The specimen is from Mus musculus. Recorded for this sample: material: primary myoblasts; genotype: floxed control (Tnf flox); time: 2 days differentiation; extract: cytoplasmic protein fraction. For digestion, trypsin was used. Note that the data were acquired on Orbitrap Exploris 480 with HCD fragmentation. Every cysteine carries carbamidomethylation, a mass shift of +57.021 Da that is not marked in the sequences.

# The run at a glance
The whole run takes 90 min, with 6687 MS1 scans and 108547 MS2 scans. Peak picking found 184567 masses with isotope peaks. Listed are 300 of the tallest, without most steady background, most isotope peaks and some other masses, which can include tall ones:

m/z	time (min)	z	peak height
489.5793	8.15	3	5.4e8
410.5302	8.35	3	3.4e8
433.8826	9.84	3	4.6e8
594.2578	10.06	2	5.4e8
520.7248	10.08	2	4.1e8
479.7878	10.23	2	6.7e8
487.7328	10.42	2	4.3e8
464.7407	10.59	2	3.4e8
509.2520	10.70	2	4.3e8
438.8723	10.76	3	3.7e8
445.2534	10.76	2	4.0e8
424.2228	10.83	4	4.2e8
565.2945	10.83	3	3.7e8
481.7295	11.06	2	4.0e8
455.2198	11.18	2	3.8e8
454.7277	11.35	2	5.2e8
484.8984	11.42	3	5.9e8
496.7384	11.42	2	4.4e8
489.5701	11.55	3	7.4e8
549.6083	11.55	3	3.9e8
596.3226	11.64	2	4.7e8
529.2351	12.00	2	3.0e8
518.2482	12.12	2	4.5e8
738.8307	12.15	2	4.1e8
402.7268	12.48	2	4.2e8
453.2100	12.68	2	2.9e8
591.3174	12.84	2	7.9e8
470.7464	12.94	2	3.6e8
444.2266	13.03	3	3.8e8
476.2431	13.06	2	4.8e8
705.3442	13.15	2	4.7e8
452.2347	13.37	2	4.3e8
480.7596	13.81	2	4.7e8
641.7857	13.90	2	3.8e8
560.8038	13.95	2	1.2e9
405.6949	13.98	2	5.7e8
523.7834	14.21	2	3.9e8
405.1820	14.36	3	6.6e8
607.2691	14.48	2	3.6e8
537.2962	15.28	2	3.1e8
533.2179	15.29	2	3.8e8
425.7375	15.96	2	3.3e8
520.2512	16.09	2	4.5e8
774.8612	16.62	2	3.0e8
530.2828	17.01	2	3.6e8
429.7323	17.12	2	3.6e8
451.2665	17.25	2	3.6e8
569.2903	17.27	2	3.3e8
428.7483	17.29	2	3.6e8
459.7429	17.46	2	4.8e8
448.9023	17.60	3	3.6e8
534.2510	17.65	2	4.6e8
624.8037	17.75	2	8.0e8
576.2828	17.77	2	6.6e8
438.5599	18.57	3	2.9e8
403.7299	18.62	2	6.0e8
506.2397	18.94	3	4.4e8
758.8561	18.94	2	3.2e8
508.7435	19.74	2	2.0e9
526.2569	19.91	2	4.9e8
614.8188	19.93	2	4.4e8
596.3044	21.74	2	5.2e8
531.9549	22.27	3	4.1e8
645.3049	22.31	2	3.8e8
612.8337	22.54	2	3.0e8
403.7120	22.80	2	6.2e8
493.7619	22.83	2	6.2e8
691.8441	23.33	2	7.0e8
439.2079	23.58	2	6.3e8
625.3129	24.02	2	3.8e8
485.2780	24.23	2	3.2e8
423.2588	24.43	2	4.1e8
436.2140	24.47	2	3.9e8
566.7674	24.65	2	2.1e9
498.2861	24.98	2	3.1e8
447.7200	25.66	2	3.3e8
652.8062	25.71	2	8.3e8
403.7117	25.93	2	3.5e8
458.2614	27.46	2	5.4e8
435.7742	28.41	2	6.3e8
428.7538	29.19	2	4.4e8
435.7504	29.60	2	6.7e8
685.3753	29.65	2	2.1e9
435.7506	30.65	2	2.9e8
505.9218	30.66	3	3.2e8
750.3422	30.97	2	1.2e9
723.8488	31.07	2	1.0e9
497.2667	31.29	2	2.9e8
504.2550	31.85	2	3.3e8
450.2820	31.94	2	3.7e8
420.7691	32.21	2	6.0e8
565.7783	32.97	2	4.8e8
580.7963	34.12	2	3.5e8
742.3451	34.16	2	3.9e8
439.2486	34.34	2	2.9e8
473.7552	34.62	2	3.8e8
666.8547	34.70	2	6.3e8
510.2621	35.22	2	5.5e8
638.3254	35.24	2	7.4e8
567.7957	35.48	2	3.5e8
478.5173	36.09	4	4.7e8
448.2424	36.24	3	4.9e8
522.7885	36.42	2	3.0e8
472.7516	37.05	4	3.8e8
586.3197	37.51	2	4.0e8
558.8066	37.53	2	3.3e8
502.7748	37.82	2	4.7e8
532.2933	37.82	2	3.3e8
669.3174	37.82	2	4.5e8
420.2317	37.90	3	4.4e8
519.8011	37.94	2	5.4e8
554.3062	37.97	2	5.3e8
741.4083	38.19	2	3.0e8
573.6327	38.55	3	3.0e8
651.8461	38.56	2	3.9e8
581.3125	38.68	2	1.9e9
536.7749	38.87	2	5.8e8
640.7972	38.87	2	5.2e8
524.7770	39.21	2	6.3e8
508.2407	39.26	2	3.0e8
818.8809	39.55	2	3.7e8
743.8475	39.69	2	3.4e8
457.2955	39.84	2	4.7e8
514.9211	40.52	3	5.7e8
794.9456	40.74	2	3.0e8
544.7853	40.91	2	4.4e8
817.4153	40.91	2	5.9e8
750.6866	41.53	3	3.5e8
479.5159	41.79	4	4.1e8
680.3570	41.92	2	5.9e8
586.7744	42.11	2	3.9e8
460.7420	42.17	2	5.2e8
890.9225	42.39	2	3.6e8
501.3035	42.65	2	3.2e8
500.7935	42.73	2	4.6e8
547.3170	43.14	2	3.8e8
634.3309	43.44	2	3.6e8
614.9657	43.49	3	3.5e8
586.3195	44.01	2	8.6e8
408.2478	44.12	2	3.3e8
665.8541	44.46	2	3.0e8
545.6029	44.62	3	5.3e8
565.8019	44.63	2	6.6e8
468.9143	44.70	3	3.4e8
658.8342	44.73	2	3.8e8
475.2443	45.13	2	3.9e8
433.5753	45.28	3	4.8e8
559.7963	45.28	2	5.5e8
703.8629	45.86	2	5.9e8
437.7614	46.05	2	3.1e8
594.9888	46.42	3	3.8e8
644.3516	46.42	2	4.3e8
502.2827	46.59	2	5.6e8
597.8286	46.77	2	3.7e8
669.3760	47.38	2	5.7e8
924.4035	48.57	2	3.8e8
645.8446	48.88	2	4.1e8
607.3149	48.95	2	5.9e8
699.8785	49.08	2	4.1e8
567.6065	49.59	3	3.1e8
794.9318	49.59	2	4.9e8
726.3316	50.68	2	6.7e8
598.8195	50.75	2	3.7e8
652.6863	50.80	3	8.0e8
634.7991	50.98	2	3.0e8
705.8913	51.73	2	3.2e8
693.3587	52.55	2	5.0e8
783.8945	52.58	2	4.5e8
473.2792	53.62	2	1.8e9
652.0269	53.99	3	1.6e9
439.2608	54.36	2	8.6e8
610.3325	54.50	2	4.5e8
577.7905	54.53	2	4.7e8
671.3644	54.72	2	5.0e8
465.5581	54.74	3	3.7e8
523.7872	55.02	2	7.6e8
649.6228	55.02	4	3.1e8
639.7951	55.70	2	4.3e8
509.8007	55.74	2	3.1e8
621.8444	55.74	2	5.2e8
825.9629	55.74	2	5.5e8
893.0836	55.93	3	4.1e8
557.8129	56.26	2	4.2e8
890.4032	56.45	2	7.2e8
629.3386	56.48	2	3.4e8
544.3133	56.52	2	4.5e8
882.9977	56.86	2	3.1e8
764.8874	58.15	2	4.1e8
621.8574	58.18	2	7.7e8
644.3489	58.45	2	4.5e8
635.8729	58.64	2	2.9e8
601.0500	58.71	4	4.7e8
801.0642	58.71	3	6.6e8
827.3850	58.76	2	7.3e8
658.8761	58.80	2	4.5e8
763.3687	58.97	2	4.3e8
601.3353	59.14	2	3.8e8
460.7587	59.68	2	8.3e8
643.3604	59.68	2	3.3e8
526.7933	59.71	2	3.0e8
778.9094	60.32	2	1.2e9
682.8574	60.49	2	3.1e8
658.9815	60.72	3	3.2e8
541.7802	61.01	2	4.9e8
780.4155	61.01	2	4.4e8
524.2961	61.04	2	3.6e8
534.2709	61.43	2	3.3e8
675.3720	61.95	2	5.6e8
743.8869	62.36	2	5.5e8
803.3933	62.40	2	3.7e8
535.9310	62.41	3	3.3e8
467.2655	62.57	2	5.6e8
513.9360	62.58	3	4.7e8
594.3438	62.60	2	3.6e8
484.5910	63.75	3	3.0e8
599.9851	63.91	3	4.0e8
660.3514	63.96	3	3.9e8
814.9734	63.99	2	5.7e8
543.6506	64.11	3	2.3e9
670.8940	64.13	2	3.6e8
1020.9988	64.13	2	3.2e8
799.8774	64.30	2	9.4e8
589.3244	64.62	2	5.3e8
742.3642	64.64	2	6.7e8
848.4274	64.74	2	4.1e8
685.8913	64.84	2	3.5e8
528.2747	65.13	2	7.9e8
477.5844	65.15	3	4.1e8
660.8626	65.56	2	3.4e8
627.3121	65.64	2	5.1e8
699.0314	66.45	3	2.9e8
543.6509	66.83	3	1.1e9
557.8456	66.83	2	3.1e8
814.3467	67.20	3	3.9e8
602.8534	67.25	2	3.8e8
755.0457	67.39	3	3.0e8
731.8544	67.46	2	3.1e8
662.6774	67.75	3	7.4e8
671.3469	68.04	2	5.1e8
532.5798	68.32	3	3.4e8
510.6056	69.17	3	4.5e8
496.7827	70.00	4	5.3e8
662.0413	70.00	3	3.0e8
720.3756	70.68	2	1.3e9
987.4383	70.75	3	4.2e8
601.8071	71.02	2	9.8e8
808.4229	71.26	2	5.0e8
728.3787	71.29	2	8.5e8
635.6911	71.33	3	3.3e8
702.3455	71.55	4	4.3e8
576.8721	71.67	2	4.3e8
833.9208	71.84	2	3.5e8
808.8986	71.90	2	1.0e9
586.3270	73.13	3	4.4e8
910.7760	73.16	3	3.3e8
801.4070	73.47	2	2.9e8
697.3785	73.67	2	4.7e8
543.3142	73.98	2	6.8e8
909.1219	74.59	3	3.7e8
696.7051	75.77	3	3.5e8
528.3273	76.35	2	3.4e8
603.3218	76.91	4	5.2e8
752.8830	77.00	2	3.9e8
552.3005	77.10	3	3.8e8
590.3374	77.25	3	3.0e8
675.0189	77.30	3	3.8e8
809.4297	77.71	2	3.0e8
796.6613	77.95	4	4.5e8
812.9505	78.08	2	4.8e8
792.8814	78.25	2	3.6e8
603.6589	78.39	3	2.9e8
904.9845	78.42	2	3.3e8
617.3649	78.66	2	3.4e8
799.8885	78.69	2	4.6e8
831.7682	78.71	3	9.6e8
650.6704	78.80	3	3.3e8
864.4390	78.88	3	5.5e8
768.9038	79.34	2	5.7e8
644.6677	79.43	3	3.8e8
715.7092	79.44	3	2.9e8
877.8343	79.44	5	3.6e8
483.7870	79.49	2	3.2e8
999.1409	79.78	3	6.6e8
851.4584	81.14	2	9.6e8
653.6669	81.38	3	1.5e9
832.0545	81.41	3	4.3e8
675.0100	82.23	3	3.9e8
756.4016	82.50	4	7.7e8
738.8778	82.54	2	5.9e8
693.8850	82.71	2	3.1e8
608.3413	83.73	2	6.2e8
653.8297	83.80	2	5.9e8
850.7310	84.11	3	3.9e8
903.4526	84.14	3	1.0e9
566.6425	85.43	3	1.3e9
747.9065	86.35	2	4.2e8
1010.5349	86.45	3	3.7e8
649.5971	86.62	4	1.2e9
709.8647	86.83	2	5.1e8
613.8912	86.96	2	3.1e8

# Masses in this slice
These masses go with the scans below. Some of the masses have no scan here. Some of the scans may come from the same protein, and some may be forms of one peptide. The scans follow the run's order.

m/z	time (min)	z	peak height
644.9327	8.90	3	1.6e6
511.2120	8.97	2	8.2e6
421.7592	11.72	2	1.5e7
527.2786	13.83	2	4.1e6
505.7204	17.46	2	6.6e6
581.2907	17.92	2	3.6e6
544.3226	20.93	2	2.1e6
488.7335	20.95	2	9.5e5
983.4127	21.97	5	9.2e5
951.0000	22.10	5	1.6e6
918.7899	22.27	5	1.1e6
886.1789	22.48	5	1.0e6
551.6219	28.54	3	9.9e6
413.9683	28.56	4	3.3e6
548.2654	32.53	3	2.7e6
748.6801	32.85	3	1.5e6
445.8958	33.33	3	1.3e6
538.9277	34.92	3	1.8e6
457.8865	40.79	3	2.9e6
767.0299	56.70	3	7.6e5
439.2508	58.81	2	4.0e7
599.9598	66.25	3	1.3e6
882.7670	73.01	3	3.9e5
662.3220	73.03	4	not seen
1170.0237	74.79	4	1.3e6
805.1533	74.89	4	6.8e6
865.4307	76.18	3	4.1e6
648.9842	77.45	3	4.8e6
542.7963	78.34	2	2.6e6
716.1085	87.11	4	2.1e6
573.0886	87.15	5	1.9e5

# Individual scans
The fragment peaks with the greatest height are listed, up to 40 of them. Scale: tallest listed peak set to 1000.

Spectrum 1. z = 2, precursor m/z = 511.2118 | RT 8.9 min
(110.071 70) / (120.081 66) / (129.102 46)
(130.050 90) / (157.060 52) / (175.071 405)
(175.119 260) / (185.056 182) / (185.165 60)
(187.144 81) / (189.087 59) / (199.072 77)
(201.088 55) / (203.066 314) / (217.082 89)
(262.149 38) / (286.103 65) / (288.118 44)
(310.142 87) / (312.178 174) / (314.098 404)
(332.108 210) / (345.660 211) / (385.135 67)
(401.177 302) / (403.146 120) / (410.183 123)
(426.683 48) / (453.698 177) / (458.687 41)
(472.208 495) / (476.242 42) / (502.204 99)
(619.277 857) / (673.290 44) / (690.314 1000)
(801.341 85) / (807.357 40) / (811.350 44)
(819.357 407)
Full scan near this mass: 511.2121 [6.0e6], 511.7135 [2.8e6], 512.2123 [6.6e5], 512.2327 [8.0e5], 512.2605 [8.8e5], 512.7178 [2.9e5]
Best hit: DSEAFCHR
Match probability: 0.99
Protein: Cartilage-associated protein (Crtap, Q9CYD3)
Peak identities: 175.119 = y(1); 312.178 = y(2); 472.208 = y(3); 619.277 = y(4); 310.142 = y(4)^2; 690.314 = y(5); 345.660 = y(5)^2; 819.357 = y(6); 410.183 = y(6)^2; 453.698 = y(7)^2; 203.066 = b(2); 332.108 = b(3); 403.146 = b(4); 673.290 = y(5)-17; 801.341 = y(6)-18; 401.177 = y(6)-18^2; 185.056 = b(2)-18; 314.098 = b(3)-18; 385.135 = b(4)-18; 175.071 = a(2); 502.204 = precursor-18^2; 189.087 = SE-28 internal; 199.072 = SE-18 internal; 201.088 = EA internal; 217.082 = SE internal; 288.118 = SEA internal; 110.071 = imm. H; 120.081 = imm. F

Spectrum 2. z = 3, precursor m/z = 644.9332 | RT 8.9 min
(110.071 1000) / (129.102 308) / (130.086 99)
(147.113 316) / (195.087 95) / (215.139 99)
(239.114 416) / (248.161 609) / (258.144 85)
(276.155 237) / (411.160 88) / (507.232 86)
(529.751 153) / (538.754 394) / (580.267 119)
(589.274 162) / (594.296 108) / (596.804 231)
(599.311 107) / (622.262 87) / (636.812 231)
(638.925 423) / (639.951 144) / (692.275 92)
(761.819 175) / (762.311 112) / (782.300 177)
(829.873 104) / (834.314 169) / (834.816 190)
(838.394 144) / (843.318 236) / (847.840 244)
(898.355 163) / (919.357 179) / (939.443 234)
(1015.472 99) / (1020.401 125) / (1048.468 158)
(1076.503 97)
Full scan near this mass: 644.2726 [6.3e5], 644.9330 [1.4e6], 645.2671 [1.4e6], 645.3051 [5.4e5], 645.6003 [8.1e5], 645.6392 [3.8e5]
Best hit: HTGN[Deamidated]GATCLTHCDGSDTK
Match probability: 0.98
Protein: Protein N-terminal asparagine amidohydrolase (Ntan1, Q64311)
Peak identities: 147.113 = y(1); 248.161 = y(2); 622.262 = y(6); 782.300 = y(7); 919.357 = y(8); 1020.401 = y(9); 761.819 = y(14)^2; 847.840 = y(16)^2; 898.355 = y(17)^2; 239.114 = b(2); 411.160 = b(4); 843.318 = b(16)^2; 129.102 = y(1)-18; 130.086 = y(1)-17; 834.314 = b(16)-18^2; 834.816 = b(16)-17^2; 638.925 = precursor-18^3; 215.139 = LT internal; 110.071 = imm. H

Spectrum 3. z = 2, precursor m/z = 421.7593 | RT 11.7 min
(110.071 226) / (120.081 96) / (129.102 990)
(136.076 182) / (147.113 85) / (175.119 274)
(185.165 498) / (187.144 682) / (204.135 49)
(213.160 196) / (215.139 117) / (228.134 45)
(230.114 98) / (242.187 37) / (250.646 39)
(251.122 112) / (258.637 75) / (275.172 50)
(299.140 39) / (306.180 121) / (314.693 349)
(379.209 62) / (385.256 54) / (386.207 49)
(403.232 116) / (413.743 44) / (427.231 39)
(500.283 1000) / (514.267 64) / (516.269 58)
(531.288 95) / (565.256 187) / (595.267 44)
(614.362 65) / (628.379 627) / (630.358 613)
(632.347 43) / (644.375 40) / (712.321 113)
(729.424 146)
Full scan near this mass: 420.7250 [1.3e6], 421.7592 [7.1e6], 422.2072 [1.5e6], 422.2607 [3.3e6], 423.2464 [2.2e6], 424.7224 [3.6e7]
Best hit: LVVQQAGK
Match probability: 0.99
Protein: Obscurin (Obscn, A2AAJ9)
Peak identities: 147.113 = y(1); 204.135 = y(2); 275.172 = y(3); 403.232 = y(4); 531.288 = y(5); 630.358 = y(6); 729.424 = y(7); 213.160 = b(2); 129.102 = y(1)-18; 386.207 = y(4)-17; 514.267 = y(5)-17; 185.165 = a(2); 427.231 = VQQA internal

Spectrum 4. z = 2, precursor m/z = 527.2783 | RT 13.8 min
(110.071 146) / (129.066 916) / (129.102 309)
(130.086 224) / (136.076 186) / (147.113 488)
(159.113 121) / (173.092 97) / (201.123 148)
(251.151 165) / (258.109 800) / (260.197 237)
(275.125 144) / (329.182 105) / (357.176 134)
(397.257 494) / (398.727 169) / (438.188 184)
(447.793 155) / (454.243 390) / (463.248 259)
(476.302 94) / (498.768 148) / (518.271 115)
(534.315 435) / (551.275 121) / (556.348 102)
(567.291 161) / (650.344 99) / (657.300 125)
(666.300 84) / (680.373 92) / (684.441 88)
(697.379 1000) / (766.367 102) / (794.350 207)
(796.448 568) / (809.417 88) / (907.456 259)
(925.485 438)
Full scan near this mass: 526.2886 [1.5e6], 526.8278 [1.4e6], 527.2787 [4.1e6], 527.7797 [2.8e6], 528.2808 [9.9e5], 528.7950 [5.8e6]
Best hit: HYHIDQLK
Match probability: 0.98
Protein: Obscurin (Obscn, A2AAJ9)
Peak identities: 147.113 = y(1); 260.197 = y(2); 438.188 = b(3); 551.275 = b(4); 666.300 = b(5); 129.102 = y(1)-18; 130.086 = y(1)-17; 518.271 = precursor-18^2; 357.176 = IDQ internal; 110.071 = imm. H; 136.076 = imm. Y

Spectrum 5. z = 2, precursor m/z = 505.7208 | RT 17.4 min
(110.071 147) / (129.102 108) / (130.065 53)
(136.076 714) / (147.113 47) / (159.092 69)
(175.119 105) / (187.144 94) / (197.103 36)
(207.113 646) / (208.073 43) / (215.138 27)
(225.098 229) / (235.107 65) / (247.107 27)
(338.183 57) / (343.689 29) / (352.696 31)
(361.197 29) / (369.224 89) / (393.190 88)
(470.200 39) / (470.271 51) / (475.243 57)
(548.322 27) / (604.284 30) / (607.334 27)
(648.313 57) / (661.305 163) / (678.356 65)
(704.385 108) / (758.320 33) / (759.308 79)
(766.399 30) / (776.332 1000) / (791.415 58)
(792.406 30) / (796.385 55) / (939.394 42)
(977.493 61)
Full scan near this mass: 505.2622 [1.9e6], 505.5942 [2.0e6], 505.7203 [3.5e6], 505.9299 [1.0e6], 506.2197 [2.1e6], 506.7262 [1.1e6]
Best hit: AYN[Deamidated]GENWR
Match probability: 0.99
Protein: Cartilage-associated protein (Crtap, Q9CYD3)
Peak identities: 175.119 = y(1); 361.197 = y(2); 475.243 = y(3); 604.284 = y(4); 661.305 = y(5); 776.332 = y(6); 939.394 = y(7); 470.200 = y(7)^2; 235.107 = b(2); 758.320 = y(6)-18; 759.308 = y(6)-17; 207.113 = a(2); 136.076 = imm. Y; 159.092 = imm. W

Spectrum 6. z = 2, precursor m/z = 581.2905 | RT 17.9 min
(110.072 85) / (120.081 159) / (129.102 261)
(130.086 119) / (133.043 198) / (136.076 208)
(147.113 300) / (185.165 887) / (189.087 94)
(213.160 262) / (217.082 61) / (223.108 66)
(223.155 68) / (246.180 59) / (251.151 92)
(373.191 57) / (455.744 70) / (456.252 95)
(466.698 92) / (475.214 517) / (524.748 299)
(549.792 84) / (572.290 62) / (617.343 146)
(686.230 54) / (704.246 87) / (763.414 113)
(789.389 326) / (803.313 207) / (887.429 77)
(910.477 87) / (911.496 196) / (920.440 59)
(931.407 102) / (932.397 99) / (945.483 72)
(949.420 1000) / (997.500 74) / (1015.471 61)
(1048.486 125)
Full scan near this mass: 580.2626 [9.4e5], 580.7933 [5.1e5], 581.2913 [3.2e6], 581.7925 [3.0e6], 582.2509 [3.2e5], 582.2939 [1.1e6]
Best hit: LVCGDHSFVK
Match probability: 0.99
Protein: Interferon-activable protein 211 (Ifi211, P0DOV1) (or a close relative)
Peak identities: 147.113 = y(1); 246.180 = y(2); 617.343 = y(5); 789.389 = y(7); 949.420 = y(8); 475.214 = y(8)^2; 1048.486 = y(9); 524.748 = y(9)^2; 213.160 = b(2); 373.191 = b(3); 1015.471 = b(9); 129.102 = y(1)-18; 130.086 = y(1)-17; 931.407 = y(8)-18; 932.397 = y(8)-17; 466.698 = y(8)-17^2; 185.165 = a(2); 572.290 = precursor-18^2; 110.072 = imm. H; 120.081 = imm. F; 133.043 = imm. C(cam)

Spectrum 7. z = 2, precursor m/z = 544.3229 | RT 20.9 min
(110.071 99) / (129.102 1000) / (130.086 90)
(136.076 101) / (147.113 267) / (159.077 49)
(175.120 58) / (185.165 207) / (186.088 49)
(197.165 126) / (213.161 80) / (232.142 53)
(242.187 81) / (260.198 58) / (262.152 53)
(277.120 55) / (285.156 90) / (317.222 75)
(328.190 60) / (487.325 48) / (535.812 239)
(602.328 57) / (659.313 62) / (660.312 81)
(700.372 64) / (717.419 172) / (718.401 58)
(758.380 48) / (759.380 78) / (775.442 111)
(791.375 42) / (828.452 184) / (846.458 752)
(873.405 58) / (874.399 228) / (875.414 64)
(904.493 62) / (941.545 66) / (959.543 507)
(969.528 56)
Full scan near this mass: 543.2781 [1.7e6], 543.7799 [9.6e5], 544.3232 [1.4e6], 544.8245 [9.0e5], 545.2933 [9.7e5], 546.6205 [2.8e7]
Best hit: KIETEVAGLK
Match probability: 0.99
Protein: Mitochondrial calcium uniporter regulator 1 (Mcur1, Q9CXD6)
Peak identities: 147.113 = y(1); 260.198 = y(2); 317.222 = y(3); 487.325 = y(5); 717.419 = y(7); 846.458 = y(8); 959.543 = y(9); 242.187 = b(2); 828.452 = b(8); 941.545 = b(9); 129.102 = y(1)-18; 130.086 = y(1)-17; 535.812 = precursor-17^2

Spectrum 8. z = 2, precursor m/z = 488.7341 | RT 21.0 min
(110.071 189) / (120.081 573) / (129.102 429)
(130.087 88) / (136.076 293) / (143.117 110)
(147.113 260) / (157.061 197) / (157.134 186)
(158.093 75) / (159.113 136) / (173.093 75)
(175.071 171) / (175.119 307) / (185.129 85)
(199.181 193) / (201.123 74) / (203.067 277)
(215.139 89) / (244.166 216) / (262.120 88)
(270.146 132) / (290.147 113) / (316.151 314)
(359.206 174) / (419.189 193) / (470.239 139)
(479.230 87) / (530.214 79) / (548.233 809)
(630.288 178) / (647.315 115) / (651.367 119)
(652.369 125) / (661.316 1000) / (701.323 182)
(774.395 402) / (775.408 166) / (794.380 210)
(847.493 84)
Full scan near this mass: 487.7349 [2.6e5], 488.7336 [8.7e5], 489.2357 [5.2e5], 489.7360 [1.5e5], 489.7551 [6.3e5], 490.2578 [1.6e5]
Best hit: SDLLEEDR
Match probability: 0.99
Protein: Ras-related protein Rab-24 (Rab24, P35290)
Peak identities: 175.119 = y(1); 290.147 = y(2); 419.189 = y(3); 548.233 = y(4); 661.316 = y(5); 774.395 = y(6); 203.067 = b(2); 316.151 = b(3); 158.093 = y(1)-17; 175.071 = a(2)

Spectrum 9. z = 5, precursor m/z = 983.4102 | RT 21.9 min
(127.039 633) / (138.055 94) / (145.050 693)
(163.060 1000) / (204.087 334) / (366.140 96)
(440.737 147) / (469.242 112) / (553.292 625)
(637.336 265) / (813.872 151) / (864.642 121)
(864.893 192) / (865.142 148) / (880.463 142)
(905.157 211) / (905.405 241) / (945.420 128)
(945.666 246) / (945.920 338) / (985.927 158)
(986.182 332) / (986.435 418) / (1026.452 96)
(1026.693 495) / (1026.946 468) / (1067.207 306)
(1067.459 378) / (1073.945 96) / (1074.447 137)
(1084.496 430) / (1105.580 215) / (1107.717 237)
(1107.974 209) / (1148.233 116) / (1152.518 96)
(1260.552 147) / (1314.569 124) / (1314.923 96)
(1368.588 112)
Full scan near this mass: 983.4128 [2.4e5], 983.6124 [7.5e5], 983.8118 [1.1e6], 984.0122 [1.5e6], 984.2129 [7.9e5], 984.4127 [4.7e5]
Best hit: no peptide assigned

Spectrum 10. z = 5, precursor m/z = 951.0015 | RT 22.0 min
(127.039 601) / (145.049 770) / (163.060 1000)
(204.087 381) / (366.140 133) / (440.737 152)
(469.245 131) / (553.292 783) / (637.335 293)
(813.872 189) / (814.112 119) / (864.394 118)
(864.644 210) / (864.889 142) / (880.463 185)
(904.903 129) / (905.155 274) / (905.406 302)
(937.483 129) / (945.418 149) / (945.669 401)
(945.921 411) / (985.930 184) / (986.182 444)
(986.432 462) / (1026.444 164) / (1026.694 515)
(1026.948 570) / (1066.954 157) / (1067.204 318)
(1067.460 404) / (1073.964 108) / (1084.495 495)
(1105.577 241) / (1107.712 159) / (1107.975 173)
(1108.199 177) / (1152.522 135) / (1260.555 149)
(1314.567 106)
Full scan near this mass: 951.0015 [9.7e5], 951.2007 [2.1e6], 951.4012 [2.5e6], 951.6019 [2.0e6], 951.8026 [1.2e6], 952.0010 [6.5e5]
Best hit: unidentified

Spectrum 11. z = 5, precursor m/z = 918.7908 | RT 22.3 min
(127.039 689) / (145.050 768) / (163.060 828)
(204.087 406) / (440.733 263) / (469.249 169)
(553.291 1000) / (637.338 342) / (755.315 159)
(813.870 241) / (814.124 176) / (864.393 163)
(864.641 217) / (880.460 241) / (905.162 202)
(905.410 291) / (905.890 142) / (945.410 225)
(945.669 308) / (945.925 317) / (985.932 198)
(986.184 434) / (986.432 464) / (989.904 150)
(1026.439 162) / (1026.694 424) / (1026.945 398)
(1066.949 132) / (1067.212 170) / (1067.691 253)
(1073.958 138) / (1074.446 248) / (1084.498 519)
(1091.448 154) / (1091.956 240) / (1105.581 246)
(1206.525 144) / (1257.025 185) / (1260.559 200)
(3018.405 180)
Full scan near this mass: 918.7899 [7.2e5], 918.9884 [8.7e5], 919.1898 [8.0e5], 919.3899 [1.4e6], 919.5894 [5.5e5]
Best hit: none found

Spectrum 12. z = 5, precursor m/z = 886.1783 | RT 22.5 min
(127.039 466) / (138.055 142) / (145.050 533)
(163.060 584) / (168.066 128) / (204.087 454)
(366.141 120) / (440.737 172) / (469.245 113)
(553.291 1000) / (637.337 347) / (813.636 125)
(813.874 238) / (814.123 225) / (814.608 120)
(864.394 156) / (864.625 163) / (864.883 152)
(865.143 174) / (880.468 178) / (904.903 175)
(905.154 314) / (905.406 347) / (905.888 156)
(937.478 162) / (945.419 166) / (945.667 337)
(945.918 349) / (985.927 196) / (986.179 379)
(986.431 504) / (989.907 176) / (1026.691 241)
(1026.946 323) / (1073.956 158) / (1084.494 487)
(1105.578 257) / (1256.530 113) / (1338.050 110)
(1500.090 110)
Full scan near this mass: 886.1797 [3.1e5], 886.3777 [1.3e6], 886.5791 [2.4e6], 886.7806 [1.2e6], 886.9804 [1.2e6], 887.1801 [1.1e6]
Best hit: no peptide assigned

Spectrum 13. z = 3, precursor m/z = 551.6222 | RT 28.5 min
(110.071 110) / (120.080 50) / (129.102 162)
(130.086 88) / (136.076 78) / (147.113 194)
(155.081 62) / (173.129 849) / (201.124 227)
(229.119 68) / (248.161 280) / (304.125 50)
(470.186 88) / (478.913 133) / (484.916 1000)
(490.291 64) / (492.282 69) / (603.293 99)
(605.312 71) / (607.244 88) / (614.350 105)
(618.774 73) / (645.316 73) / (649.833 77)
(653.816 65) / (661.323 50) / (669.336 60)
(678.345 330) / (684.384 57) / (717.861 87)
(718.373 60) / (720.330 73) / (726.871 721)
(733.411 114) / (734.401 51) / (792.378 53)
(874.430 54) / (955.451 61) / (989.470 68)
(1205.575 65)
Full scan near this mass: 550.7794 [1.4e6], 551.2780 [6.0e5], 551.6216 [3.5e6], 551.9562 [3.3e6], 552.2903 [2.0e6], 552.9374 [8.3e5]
Best hit: SLPGAEDHIKDLETK
Match probability: 0.99
Protein: Cartilage-associated protein (Crtap, Q9CYD3)
Peak identities: 147.113 = y(1); 248.161 = y(2); 490.291 = y(4); 605.312 = y(5); 733.411 = y(6); 492.282 = y(8)^2; 649.833 = y(11)^2; 678.345 = y(12)^2; 726.871 = y(13)^2; 484.916 = y(13)^3; 201.124 = b(2); 129.102 = y(1)-18; 130.086 = y(1)-17; 669.336 = y(12)-18^2; 717.861 = y(13)-18^2; 173.129 = a(2); 155.081 = PG internal; 229.119 = DL internal; 470.186 = PGAED internal; 607.244 = PGAEDH internal; 110.071 = imm. H

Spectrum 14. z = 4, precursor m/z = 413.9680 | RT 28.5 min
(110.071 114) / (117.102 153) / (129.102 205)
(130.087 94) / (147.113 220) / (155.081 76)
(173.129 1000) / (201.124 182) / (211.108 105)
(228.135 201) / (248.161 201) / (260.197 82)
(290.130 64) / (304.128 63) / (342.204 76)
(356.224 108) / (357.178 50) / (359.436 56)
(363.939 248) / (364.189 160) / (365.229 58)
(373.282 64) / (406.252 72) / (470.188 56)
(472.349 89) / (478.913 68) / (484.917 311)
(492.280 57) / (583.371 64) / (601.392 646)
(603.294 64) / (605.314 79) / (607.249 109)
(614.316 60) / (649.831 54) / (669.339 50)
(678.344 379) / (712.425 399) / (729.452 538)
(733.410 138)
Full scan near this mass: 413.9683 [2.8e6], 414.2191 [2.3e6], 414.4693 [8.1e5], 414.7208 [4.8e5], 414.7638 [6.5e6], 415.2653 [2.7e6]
The same neutral mass as scan 13, at another charge and at about the same time. The peaks in common include that scan's y(1), y(2), y(5), y(6), y(8)^2, y(11)^2, y(12)^2 and y(13)^3.
Best hit: SLPGAEDHIKDLETK
Match probability: 0.99
Protein: Cartilage-associated protein (Crtap, Q9CYD3)
Peak identities: 147.113 = y(1); 248.161 = y(2); 605.314 = y(5); 733.410 = y(6); 492.280 = y(8)^2; 614.316 = y(10)^2; 649.831 = y(11)^2; 678.344 = y(12)^2; 484.917 = y(13)^3; 363.939 = y(13)^4; 201.124 = b(2); 129.102 = y(1)-18; 130.087 = y(1)-17; 669.339 = y(12)-18^2; 173.129 = a(2); 155.081 = PG internal; 470.188 = PGAED internal; 607.249 = PGAEDH internal; 110.071 = imm. H; 364.189 = y(13)^4+i

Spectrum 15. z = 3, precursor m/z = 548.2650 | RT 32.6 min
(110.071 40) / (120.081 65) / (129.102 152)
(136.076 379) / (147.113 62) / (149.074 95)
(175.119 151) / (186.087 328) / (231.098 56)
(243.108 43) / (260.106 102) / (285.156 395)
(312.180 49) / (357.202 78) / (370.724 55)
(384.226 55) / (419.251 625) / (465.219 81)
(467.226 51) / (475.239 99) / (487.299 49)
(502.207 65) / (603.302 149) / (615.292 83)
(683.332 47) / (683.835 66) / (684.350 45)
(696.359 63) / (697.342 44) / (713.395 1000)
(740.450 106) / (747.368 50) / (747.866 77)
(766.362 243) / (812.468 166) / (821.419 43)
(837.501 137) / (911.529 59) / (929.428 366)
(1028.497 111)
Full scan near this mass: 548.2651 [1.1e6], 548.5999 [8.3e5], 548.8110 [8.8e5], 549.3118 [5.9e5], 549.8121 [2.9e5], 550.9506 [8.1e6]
Best hit: MQQNLVYYQYHR
Match probability: 0.99
Protein: Cartilage-associated protein (Crtap, Q9CYD3)
Peak identities: 175.119 = y(1); 312.180 = y(2); 475.239 = y(3); 603.302 = y(4); 766.362 = y(5); 929.428 = y(6); 465.219 = y(6)^2; 1028.497 = y(7); 260.106 = b(2); 502.207 = b(4); 615.292 = b(5); 683.835 = y(10)-17^2; 747.866 = y(11)-17^2; 696.359 = b(6)-18; 697.342 = b(6)-17; 110.071 = imm. H; 136.076 = imm. Y

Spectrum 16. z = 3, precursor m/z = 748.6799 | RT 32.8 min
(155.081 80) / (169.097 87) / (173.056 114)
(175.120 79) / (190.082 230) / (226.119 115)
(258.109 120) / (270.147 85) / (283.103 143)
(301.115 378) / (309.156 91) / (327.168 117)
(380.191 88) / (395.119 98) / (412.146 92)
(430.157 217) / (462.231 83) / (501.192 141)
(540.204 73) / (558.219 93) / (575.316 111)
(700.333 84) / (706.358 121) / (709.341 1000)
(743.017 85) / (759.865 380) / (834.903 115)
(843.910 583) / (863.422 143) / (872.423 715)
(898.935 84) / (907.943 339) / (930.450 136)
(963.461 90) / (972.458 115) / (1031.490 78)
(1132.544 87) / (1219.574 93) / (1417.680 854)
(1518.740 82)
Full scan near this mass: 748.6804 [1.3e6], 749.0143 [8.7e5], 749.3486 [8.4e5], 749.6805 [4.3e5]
Best hit: N[Deamidated]GQEAGPATPTSTTSHMLASER
Match probability: 0.98
Protein: Interferon-activable protein 211 (Ifi211, P0DOV1) (or a close relative)
Peak identities: 175.120 = y(1); 462.231 = y(4); 575.316 = y(5); 706.358 = y(6); 930.450 = y(8); 1031.490 = y(9); 1132.544 = y(10); 1219.574 = y(11); 1417.680 = y(13); 709.341 = y(13)^2; 1518.740 = y(14); 759.865 = y(14)^2; 843.910 = y(16)^2; 872.423 = y(17)^2; 907.943 = y(18)^2; 972.458 = y(19)^2; 173.056 = b(2); 301.115 = b(3); 430.157 = b(4); 501.192 = b(5); 558.219 = b(6); 700.333 = y(13)-18^2; 834.903 = y(16)-18^2; 863.422 = y(17)-18^2; 898.935 = y(18)-18^2; 963.461 = y(19)-18^2; 283.103 = b(3)-18; 412.146 = b(4)-18; 540.204 = b(6)-18; 155.081 = GP internal; 169.097 = PA internal; 226.119 = AGP internal; 258.109 = QE internal; 270.147 = PAT internal; 327.168 = GPAT internal

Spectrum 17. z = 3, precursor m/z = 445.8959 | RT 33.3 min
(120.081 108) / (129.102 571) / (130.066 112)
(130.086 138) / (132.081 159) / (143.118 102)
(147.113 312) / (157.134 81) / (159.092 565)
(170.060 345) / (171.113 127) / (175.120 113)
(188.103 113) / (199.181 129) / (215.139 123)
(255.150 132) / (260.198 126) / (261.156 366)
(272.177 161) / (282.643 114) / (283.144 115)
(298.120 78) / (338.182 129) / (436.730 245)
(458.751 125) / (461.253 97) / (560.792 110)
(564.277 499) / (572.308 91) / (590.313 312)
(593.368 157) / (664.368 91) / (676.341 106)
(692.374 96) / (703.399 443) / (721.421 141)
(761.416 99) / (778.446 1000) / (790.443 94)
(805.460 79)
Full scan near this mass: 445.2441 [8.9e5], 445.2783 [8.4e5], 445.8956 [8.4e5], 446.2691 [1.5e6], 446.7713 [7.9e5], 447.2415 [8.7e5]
Best hit: NTWELKPEYR
Match probability: 0.99
Protein: General transcription factor IIF subunit 2 (Gtf2f2, Q8R0A0)
Peak identities: 175.120 = y(1); 338.182 = y(2); 564.277 = y(4); 282.643 = y(4)^2; 692.374 = y(5); 805.460 = y(6); 560.792 = y(8)^2; 458.751 = y(7)-18^2; 188.103 = a(2); 159.092 = imm. W

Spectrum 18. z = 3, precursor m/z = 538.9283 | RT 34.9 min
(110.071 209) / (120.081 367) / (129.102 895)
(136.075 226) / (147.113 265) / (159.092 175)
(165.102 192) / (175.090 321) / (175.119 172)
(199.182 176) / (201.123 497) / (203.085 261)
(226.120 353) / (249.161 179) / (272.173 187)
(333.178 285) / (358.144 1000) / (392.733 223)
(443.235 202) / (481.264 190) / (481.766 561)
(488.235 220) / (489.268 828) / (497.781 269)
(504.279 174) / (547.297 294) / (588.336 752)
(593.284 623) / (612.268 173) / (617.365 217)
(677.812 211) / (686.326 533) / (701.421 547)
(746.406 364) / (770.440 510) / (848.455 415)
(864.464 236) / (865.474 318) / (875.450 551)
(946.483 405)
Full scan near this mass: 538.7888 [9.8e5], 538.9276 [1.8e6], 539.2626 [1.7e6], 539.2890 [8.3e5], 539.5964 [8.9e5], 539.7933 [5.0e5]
Best hit: DKWGLSDEHFQPR
Match probability: 0.85
Protein: Cartilage-associated protein (Crtap, Q9CYD3)
Peak identities: 175.119 = y(1); 272.173 = y(2); 547.297 = y(4); 593.284 = y(10)^2; 686.326 = y(11)^2; 677.812 = y(11)-17^2; 226.120 = b(2)-18; 110.071 = imm. H; 120.081 = imm. F; 159.092 = imm. W

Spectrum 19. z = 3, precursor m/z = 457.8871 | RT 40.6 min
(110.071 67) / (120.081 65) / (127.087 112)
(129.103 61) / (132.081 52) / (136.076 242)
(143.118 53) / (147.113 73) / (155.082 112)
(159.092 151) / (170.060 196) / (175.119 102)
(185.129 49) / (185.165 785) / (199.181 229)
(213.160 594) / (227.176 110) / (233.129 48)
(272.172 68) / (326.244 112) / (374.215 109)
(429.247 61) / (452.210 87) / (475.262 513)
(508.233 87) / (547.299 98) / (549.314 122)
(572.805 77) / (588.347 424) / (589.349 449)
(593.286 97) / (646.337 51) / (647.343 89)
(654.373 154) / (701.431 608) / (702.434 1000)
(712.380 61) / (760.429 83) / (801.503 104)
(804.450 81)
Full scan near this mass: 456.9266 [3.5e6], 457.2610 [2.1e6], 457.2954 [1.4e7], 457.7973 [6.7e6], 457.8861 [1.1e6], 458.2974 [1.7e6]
Relative to scan 18, the neutral mass is about 243.12 Da lighter. Recurring here: scan 18's y(1), y(2), y(4) and y(10)^2.
Best hit: WGLSDEHFQPR
Match probability: 0.85
Protein: Cartilage-associated protein (Crtap, Q9CYD3)
Peak identities: 175.119 = y(1); 272.172 = y(2); 547.299 = y(4); 508.233 = y(8)^2; 593.286 = y(10)^2; 452.210 = precursor-17^3; 110.071 = imm. H; 120.081 = imm. F; 159.092 = imm. W

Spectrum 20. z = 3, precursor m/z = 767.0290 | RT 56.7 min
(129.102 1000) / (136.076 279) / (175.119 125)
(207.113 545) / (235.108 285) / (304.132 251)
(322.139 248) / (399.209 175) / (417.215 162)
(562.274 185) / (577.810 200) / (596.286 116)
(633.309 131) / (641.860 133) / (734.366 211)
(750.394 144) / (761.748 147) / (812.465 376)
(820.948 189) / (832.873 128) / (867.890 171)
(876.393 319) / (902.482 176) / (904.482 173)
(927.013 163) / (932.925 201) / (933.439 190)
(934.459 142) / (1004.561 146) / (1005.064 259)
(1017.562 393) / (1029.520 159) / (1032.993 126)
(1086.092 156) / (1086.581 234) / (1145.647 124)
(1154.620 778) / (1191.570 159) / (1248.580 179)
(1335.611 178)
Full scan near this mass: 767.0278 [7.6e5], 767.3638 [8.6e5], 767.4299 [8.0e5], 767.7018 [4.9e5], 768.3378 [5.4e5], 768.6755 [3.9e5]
Best hit: SFSLLSSNQSGPCSLTAYHSR
Match probability: 0.99
Protein: Interferon gamma receptor 1 (Ifngr1, P15261)
Peak identities: 175.119 = y(1); 399.209 = y(3); 562.274 = y(4); 633.309 = y(5); 734.366 = y(6); 1191.570 = y(10); 596.286 = y(10)^2; 1248.580 = y(11); 1335.611 = y(12); 832.873 = y(15)^2; 876.393 = y(16)^2; 932.925 = y(17)^2; 1032.993 = y(19)^2; 235.108 = b(2); 322.139 = b(3); 867.890 = y(16)-17^2; 304.132 = b(3)-18; 417.215 = b(4)-18; 207.113 = a(2); 136.076 = imm. Y
Probable second peptide in the scan: KYGVVLDEIKPSSAPELQAVR (3+), giving 812.465 = y(7); 904.482 = b(8); 1017.562 = b(9); 1154.620 = y(11)

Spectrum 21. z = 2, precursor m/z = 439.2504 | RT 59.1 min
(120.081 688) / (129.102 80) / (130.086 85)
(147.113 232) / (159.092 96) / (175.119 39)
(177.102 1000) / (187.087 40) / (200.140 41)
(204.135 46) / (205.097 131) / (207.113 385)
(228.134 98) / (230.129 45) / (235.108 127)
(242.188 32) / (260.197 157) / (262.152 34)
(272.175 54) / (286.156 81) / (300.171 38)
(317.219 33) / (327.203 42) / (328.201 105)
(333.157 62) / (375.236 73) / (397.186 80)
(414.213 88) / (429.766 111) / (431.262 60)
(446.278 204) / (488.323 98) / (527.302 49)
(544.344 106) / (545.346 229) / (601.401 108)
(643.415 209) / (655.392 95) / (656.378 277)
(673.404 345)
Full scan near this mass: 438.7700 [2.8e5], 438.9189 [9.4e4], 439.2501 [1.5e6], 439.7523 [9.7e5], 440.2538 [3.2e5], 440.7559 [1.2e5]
Best hit: none found

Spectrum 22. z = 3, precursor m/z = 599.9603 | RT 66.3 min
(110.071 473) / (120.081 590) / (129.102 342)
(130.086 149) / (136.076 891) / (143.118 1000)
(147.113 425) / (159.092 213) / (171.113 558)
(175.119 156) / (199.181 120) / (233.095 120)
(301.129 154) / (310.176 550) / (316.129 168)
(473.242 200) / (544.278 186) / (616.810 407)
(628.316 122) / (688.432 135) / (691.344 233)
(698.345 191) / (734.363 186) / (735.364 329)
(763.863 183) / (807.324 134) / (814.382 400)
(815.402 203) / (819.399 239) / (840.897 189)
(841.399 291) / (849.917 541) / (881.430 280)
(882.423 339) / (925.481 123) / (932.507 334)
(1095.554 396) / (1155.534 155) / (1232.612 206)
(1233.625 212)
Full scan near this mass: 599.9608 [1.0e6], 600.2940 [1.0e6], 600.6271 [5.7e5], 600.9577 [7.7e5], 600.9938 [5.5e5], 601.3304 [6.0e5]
Best hit: VATMYHYLQFAYYK
Match probability: 0.99
Protein: Cartilage-associated protein (Crtap, Q9CYD3) (or a close relative)
Peak identities: 147.113 = y(1); 310.176 = y(2); 473.242 = y(3); 544.278 = y(4); 691.344 = y(5); 819.399 = y(6); 1095.554 = y(8); 1232.612 = y(9); 616.810 = y(9)^2; 698.345 = y(10)^2; 763.863 = y(11)^2; 814.382 = y(12)^2; 849.917 = y(13)^2; 171.113 = b(2); 129.102 = y(1)-18; 130.086 = y(1)-17; 840.897 = y(13)-18^2; 841.399 = y(13)-17^2; 143.118 = a(2); 233.095 = TM internal; 301.129 = YH internal; 110.071 = imm. H; 120.081 = imm. F; 136.076 = imm. Y; 1233.625 = y(9)+i

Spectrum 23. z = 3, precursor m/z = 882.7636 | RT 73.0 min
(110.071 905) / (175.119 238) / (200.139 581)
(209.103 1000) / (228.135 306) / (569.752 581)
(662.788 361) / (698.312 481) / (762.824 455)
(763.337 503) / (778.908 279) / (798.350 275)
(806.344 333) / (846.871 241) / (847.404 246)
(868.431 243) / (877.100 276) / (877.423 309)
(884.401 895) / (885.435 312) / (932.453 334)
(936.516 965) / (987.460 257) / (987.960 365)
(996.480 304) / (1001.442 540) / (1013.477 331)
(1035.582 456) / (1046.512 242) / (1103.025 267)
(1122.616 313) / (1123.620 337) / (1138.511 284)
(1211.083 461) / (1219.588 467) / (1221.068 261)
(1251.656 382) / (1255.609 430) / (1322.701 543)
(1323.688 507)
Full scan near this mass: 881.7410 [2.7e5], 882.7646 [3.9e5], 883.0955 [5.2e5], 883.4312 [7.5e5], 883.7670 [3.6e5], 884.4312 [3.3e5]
Best hit: HALDQYSGEHWAESVGYLEVSLR
Match probability: 0.90
Protein: Cartilage-associated protein (Crtap, Q9CYD3)
Peak identities: 175.119 = y(1); 936.516 = y(8); 1035.582 = y(9); 1122.616 = y(10); 1251.656 = y(11); 1322.701 = y(12); 1219.588 = y(21)^2; 209.103 = b(2); 1001.442 = b(9); 569.752 = b(10)^2; 662.788 = b(11)^2; 698.312 = b(12)^2; 762.824 = b(13)^2; 806.344 = b(14)^2; 884.401 = b(16)^2; 1211.083 = y(21)-17^2; 798.350 = b(7)-17; 846.871 = b(15)-18^2; 110.071 = imm. H; 1123.620 = y(10)+i

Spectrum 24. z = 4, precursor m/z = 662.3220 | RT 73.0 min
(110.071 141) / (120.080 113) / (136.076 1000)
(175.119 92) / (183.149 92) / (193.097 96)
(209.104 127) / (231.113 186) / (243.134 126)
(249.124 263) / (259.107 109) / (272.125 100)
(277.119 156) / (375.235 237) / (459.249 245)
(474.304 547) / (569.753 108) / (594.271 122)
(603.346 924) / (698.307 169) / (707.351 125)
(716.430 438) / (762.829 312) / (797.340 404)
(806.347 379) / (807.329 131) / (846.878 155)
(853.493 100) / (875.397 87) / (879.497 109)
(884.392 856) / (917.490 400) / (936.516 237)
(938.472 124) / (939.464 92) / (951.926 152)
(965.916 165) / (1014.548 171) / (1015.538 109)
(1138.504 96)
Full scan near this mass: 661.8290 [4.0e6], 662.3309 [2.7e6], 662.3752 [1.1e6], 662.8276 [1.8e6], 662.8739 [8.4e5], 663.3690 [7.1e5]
The same neutral mass as scan 23, at another charge and at about the same time. The peaks in common include scan 23's b(2), b(10)^2, b(12)^2, b(13)^2, b(14)^2, b(16)^2, y(1) and y(8).
Best hit: HALDQYSGEHWAESVGYLEVSLR
Match probability: 0.99
Protein: Cartilage-associated protein (Crtap, Q9CYD3)
Peak identities: 175.119 = y(1); 375.235 = y(3); 474.304 = y(4); 603.346 = y(5); 716.430 = y(6); 879.497 = y(7); 936.516 = y(8); 209.104 = b(2); 1138.504 = b(10); 569.753 = b(10)^2; 698.307 = b(12)^2; 762.829 = b(13)^2; 806.347 = b(14)^2; 884.392 = b(16)^2; 965.916 = b(17)^2; 797.340 = b(14)-18^2; 846.878 = b(15)-18^2; 875.397 = b(16)-18^2; 243.134 = LE internal; 110.071 = imm. H; 136.076 = imm. Y

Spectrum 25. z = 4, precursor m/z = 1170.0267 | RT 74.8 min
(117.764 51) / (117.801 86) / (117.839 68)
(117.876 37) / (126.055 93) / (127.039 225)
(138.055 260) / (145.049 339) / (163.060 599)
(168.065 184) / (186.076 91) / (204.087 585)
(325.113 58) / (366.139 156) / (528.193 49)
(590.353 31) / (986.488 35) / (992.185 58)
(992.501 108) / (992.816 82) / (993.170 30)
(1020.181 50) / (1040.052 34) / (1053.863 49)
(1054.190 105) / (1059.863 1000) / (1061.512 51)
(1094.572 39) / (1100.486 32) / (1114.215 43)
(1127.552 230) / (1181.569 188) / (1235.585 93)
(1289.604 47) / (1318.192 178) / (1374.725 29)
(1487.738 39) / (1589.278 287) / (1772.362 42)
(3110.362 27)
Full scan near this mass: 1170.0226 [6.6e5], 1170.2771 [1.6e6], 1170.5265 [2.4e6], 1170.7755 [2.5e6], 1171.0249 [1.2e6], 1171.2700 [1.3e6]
Best hit: no peptide assigned

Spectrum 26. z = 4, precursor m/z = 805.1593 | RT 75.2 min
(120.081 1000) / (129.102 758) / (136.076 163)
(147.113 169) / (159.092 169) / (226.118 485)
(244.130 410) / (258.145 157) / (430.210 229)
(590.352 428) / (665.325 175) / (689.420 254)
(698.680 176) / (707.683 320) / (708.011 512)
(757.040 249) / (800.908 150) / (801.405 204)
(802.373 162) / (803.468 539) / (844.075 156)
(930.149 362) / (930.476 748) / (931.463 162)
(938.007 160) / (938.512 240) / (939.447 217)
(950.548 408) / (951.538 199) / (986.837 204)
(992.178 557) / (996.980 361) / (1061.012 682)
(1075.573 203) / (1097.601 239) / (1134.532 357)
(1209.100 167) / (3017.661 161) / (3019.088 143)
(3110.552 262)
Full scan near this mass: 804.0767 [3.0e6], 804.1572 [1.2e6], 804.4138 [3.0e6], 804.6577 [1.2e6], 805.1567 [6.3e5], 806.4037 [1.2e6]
Best hit: DKWGLSDEHFQPRPEAVQFFNVTTLQK
Match probability: 0.90
Protein: Cartilage-associated protein (Crtap, Q9CYD3)
Peak identities: 147.113 = y(1); 590.352 = y(5); 689.420 = y(6); 803.468 = y(7); 950.548 = y(8); 1097.601 = y(9); 938.007 = y(16)^2; 1075.573 = y(18)^2; 930.149 = y(24)^3; 992.178 = y(25)^3; 244.130 = b(2); 430.210 = b(3); 802.373 = b(7); 996.980 = b(17)^2; 1061.012 = b(18)^2; 707.683 = b(18)^3; 1134.532 = b(19)^2; 129.102 = y(1)-18; 258.145 = y(2)-17; 226.118 = b(2)-18; 800.908 = precursor-17^4; 120.081 = imm. F; 159.092 = imm. W; 930.476 = y(24)^3+i; 938.512 = y(16)^2+i

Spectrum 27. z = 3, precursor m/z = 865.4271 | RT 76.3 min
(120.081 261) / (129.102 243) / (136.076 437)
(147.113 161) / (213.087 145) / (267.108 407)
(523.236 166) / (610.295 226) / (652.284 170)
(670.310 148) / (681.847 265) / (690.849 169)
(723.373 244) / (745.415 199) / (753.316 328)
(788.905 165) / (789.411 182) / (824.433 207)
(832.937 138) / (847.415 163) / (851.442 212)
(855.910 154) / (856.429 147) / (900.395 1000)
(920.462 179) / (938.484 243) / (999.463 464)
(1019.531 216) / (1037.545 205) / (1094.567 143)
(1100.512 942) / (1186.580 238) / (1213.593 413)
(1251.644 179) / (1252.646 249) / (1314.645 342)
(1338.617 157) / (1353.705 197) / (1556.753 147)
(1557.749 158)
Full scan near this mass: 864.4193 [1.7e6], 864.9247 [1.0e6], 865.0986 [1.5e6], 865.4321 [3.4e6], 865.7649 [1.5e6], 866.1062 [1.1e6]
Best hit: EHPFVLQSVGGQTLTVFTESSSDK selected as M+1
Match probability: 0.80
Runners-up: EHPFVLQSVGGQ[Deamidated]TLTVFTESSSDK (prob. 0.10)
Protein: General transcription factor IIF subunit 2 (Gtf2f2, Q8R0A0)
Peak identities, taking the likeliest candidate: 147.113 = y(1); 523.236 = y(5); 652.284 = y(6); 753.316 = y(7); 900.395 = y(8); 999.463 = y(9); 1100.512 = y(10); 1213.593 = y(11); 1314.645 = y(12); 1556.753 = y(15); 267.108 = b(2); 610.295 = b(5); 723.373 = b(6); 851.442 = b(7); 938.484 = b(8); 1037.545 = b(9); 1094.567 = b(10); 690.849 = b(13)^2; 129.102 = y(1)-18; 920.462 = b(8)-18; 1019.531 = b(9)-18; 681.847 = b(13)-18^2; 788.905 = b(15)-18^2; 789.411 = b(15)-17^2; 120.081 = imm. F; 1557.749 = y(15)+i

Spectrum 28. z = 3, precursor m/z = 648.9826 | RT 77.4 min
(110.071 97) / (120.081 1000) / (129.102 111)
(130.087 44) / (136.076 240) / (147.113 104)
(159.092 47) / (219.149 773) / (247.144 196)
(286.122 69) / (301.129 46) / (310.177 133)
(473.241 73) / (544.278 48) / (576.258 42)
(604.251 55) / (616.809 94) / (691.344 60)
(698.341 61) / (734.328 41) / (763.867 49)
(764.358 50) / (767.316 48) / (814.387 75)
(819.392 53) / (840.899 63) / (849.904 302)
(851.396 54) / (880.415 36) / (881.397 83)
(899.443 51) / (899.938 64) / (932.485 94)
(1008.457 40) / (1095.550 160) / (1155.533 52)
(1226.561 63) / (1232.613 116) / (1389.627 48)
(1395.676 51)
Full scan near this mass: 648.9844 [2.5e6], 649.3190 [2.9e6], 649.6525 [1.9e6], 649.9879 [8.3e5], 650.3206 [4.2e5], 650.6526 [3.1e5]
Relative to scan 22, the neutral mass is about 147.07 Da heavier. Shared peaks include that scan's y(5), y(8), y(9), y(9)^2, y(10)^2, y(11)^2, y(12)^2 and y(13)^2.
Best hit: FVATMYHYLQFAYYK
Match probability: 0.99
Protein: Cartilage-associated protein (Crtap, Q9CYD3) (or a close relative)
Peak identities: 147.113 = y(1); 310.177 = y(2); 473.241 = y(3); 544.278 = y(4); 691.344 = y(5); 932.485 = y(7); 1095.550 = y(8); 1232.613 = y(9); 616.809 = y(9)^2; 1395.676 = y(10); 698.341 = y(10)^2; 763.867 = y(11)^2; 814.387 = y(12)^2; 849.904 = y(13)^2; 899.443 = y(14)^2; 247.144 = b(2); 129.102 = y(1)-18; 130.087 = y(1)-17; 840.899 = y(13)-18^2; 219.149 = a(2); 301.129 = YH internal; 110.071 = imm. H; 120.081 = imm. F; 136.076 = imm. Y; 899.938 = y(14)^2+i

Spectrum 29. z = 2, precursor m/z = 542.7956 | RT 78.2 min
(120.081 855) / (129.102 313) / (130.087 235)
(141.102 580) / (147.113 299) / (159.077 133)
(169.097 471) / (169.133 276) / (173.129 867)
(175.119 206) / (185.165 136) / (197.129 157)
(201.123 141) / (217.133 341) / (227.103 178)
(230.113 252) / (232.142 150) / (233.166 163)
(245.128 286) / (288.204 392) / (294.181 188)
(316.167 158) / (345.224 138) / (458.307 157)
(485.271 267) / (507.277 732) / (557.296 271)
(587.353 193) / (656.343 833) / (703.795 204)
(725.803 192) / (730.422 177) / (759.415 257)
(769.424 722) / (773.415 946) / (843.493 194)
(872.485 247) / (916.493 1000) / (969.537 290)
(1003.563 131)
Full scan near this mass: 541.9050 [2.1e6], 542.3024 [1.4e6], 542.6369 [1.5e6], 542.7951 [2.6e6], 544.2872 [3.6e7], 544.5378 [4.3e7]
Best hit: APFISQFFK
Match probability: 0.99
Protein: Adenosine kinase (Adk, P55264)
Peak identities: 147.113 = y(1); 294.181 = y(2); 656.343 = y(5); 769.424 = y(6); 916.493 = y(7); 507.277 = y(8)^2; 169.097 = b(2); 316.167 = b(3); 129.102 = y(1)-18; 130.087 = y(1)-17; 141.102 = a(2); 173.129 = IS-28 internal; 201.123 = IS internal; 217.133 = PF-28 internal; 245.128 = PF internal; 120.081 = imm. F

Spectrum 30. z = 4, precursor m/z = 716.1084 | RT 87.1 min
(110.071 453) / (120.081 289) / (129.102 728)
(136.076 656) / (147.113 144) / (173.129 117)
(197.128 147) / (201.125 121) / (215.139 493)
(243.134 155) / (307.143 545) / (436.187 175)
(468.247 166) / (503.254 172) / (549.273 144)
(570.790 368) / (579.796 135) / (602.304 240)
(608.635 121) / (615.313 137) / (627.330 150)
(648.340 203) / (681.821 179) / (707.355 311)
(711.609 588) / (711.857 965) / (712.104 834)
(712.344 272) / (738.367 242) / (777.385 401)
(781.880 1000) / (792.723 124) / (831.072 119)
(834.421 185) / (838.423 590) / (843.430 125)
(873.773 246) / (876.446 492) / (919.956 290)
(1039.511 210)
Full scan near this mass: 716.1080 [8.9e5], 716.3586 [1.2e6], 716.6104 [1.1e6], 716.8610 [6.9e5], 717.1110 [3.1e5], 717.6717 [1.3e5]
Best hit: EIKDFKDFYLSIADHYVEVLECK
Match probability: 0.99
Protein: Cartilage-associated protein (Crtap, Q9CYD3)
Peak identities: 147.113 = y(1); 307.143 = y(2); 436.187 = y(3); 549.273 = y(4); 648.340 = y(5); 777.385 = y(6); 1039.511 = y(8); 681.821 = y(11)^2; 738.367 = y(12)^2; 781.880 = y(13)^2; 838.423 = y(14)^2; 919.956 = y(15)^2; 792.723 = y(19)^3; 831.072 = y(20)^3; 873.773 = y(21)^3; 243.134 = b(2); 876.446 = b(7); 843.430 = b(14)^2; 129.102 = y(1)-18; 468.247 = b(4)-18; 615.313 = b(5)-18; 503.254 = b(8)-18^2; 834.421 = b(14)-18^2; 215.139 = a(2); 711.609 = precursor-18^4; 711.857 = precursor-17^4; 173.129 = LS-28 internal; 201.125 = LS internal; 110.071 = imm. H; 120.081 = imm. F; 136.076 = imm. Y; 712.104 = precursor-17^4+i

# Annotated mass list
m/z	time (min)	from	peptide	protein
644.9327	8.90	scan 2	HTGN[Deamidated]GATCLTHCDGSDTK	Ntan1
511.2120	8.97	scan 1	DSEAFCHR	Crtap
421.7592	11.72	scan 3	LVVQQAGK	Obscn
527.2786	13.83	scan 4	HYHIDQLK	Obscn
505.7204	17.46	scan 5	AYN[Deamidated]GENWR	Crtap
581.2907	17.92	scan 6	LVCGDHSFVK	Ifi211 (or a close relative)
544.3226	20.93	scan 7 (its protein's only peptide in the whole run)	KIETEVAGLK	Mcur1 (rests on one peptide)
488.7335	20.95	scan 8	SDLLEEDR	Rab24
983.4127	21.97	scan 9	unknown	-
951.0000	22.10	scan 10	unknown	-
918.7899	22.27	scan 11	unknown	-
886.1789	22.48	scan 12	unknown	-
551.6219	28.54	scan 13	SLPGAEDHIKDLETK	Crtap
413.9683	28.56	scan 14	SLPGAEDHIKDLETK	Crtap
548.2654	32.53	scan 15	MQQNLVYYQYHR	Crtap
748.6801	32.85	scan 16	N[Deamidated]GQEAGPATPTSTTSHMLASER	Ifi211 (or a close relative)
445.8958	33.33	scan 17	NTWELKPEYR	Gtf2f2
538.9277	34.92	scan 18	DKWGLSDEHFQPR	Crtap
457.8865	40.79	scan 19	WGLSDEHFQPR	Crtap
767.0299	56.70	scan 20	SFSLLSSNQSGPCSLTAYHSR	Ifngr1
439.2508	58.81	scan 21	unknown	-
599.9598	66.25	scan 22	VATMYHYLQFAYYK	Crtap (or a close relative)
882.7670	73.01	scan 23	HALDQYSGEHWAESVGYLEVSLR	Crtap
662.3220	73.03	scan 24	HALDQYSGEHWAESVGYLEVSLR	Crtap
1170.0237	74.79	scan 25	unknown	-
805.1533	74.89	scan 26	DKWGLSDEHFQPRPEAVQFFNVTTLQK	Crtap
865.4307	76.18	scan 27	EHPFVLQSVGGQTLTVFTESSSDK selected as M+1 (uncertain)	Gtf2f2
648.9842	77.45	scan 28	FVATMYHYLQFAYYK	Crtap (or a close relative)
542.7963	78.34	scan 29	APFISQFFK	Adk
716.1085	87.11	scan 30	EIKDFKDFYLSIADHYVEVLECK	Crtap
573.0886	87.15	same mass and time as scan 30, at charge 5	EIKDFKDFYLSIADHYVEVLECK	Crtap

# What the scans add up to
- Scans 1, 5, 13, 14, 15, 18, 19, 22, 23, 24, 26, 28 and 30: 11 peptides of Cartilage-associated protein (Crtap, Q9CYD3). These scans cover residues 49-71, 78-85, 189-203, 215-222, 251-273, 292-306 and 330-368 of its 400 residues. 2 of the peptides could also come from a close relative.
- Scans 3 and 4: 2 peptides of Obscurin (Obscn, A2AAJ9). These scans cover residues 920-927 and 5892-5899 of its 8886 residues.
- Scans 6 and 16: 2 peptides of Interferon-activable protein 211 (Ifi211, P0DOV1). These scans cover residues 98-119 and 402-411 of its 425 residues. Each could also come from a close relative.
- Scans 17 and 27: 2 peptides of General transcription factor IIF subunit 2 (Gtf2f2, Q8R0A0). These scans cover residues 80-103 and 231-240 of its 249 residues.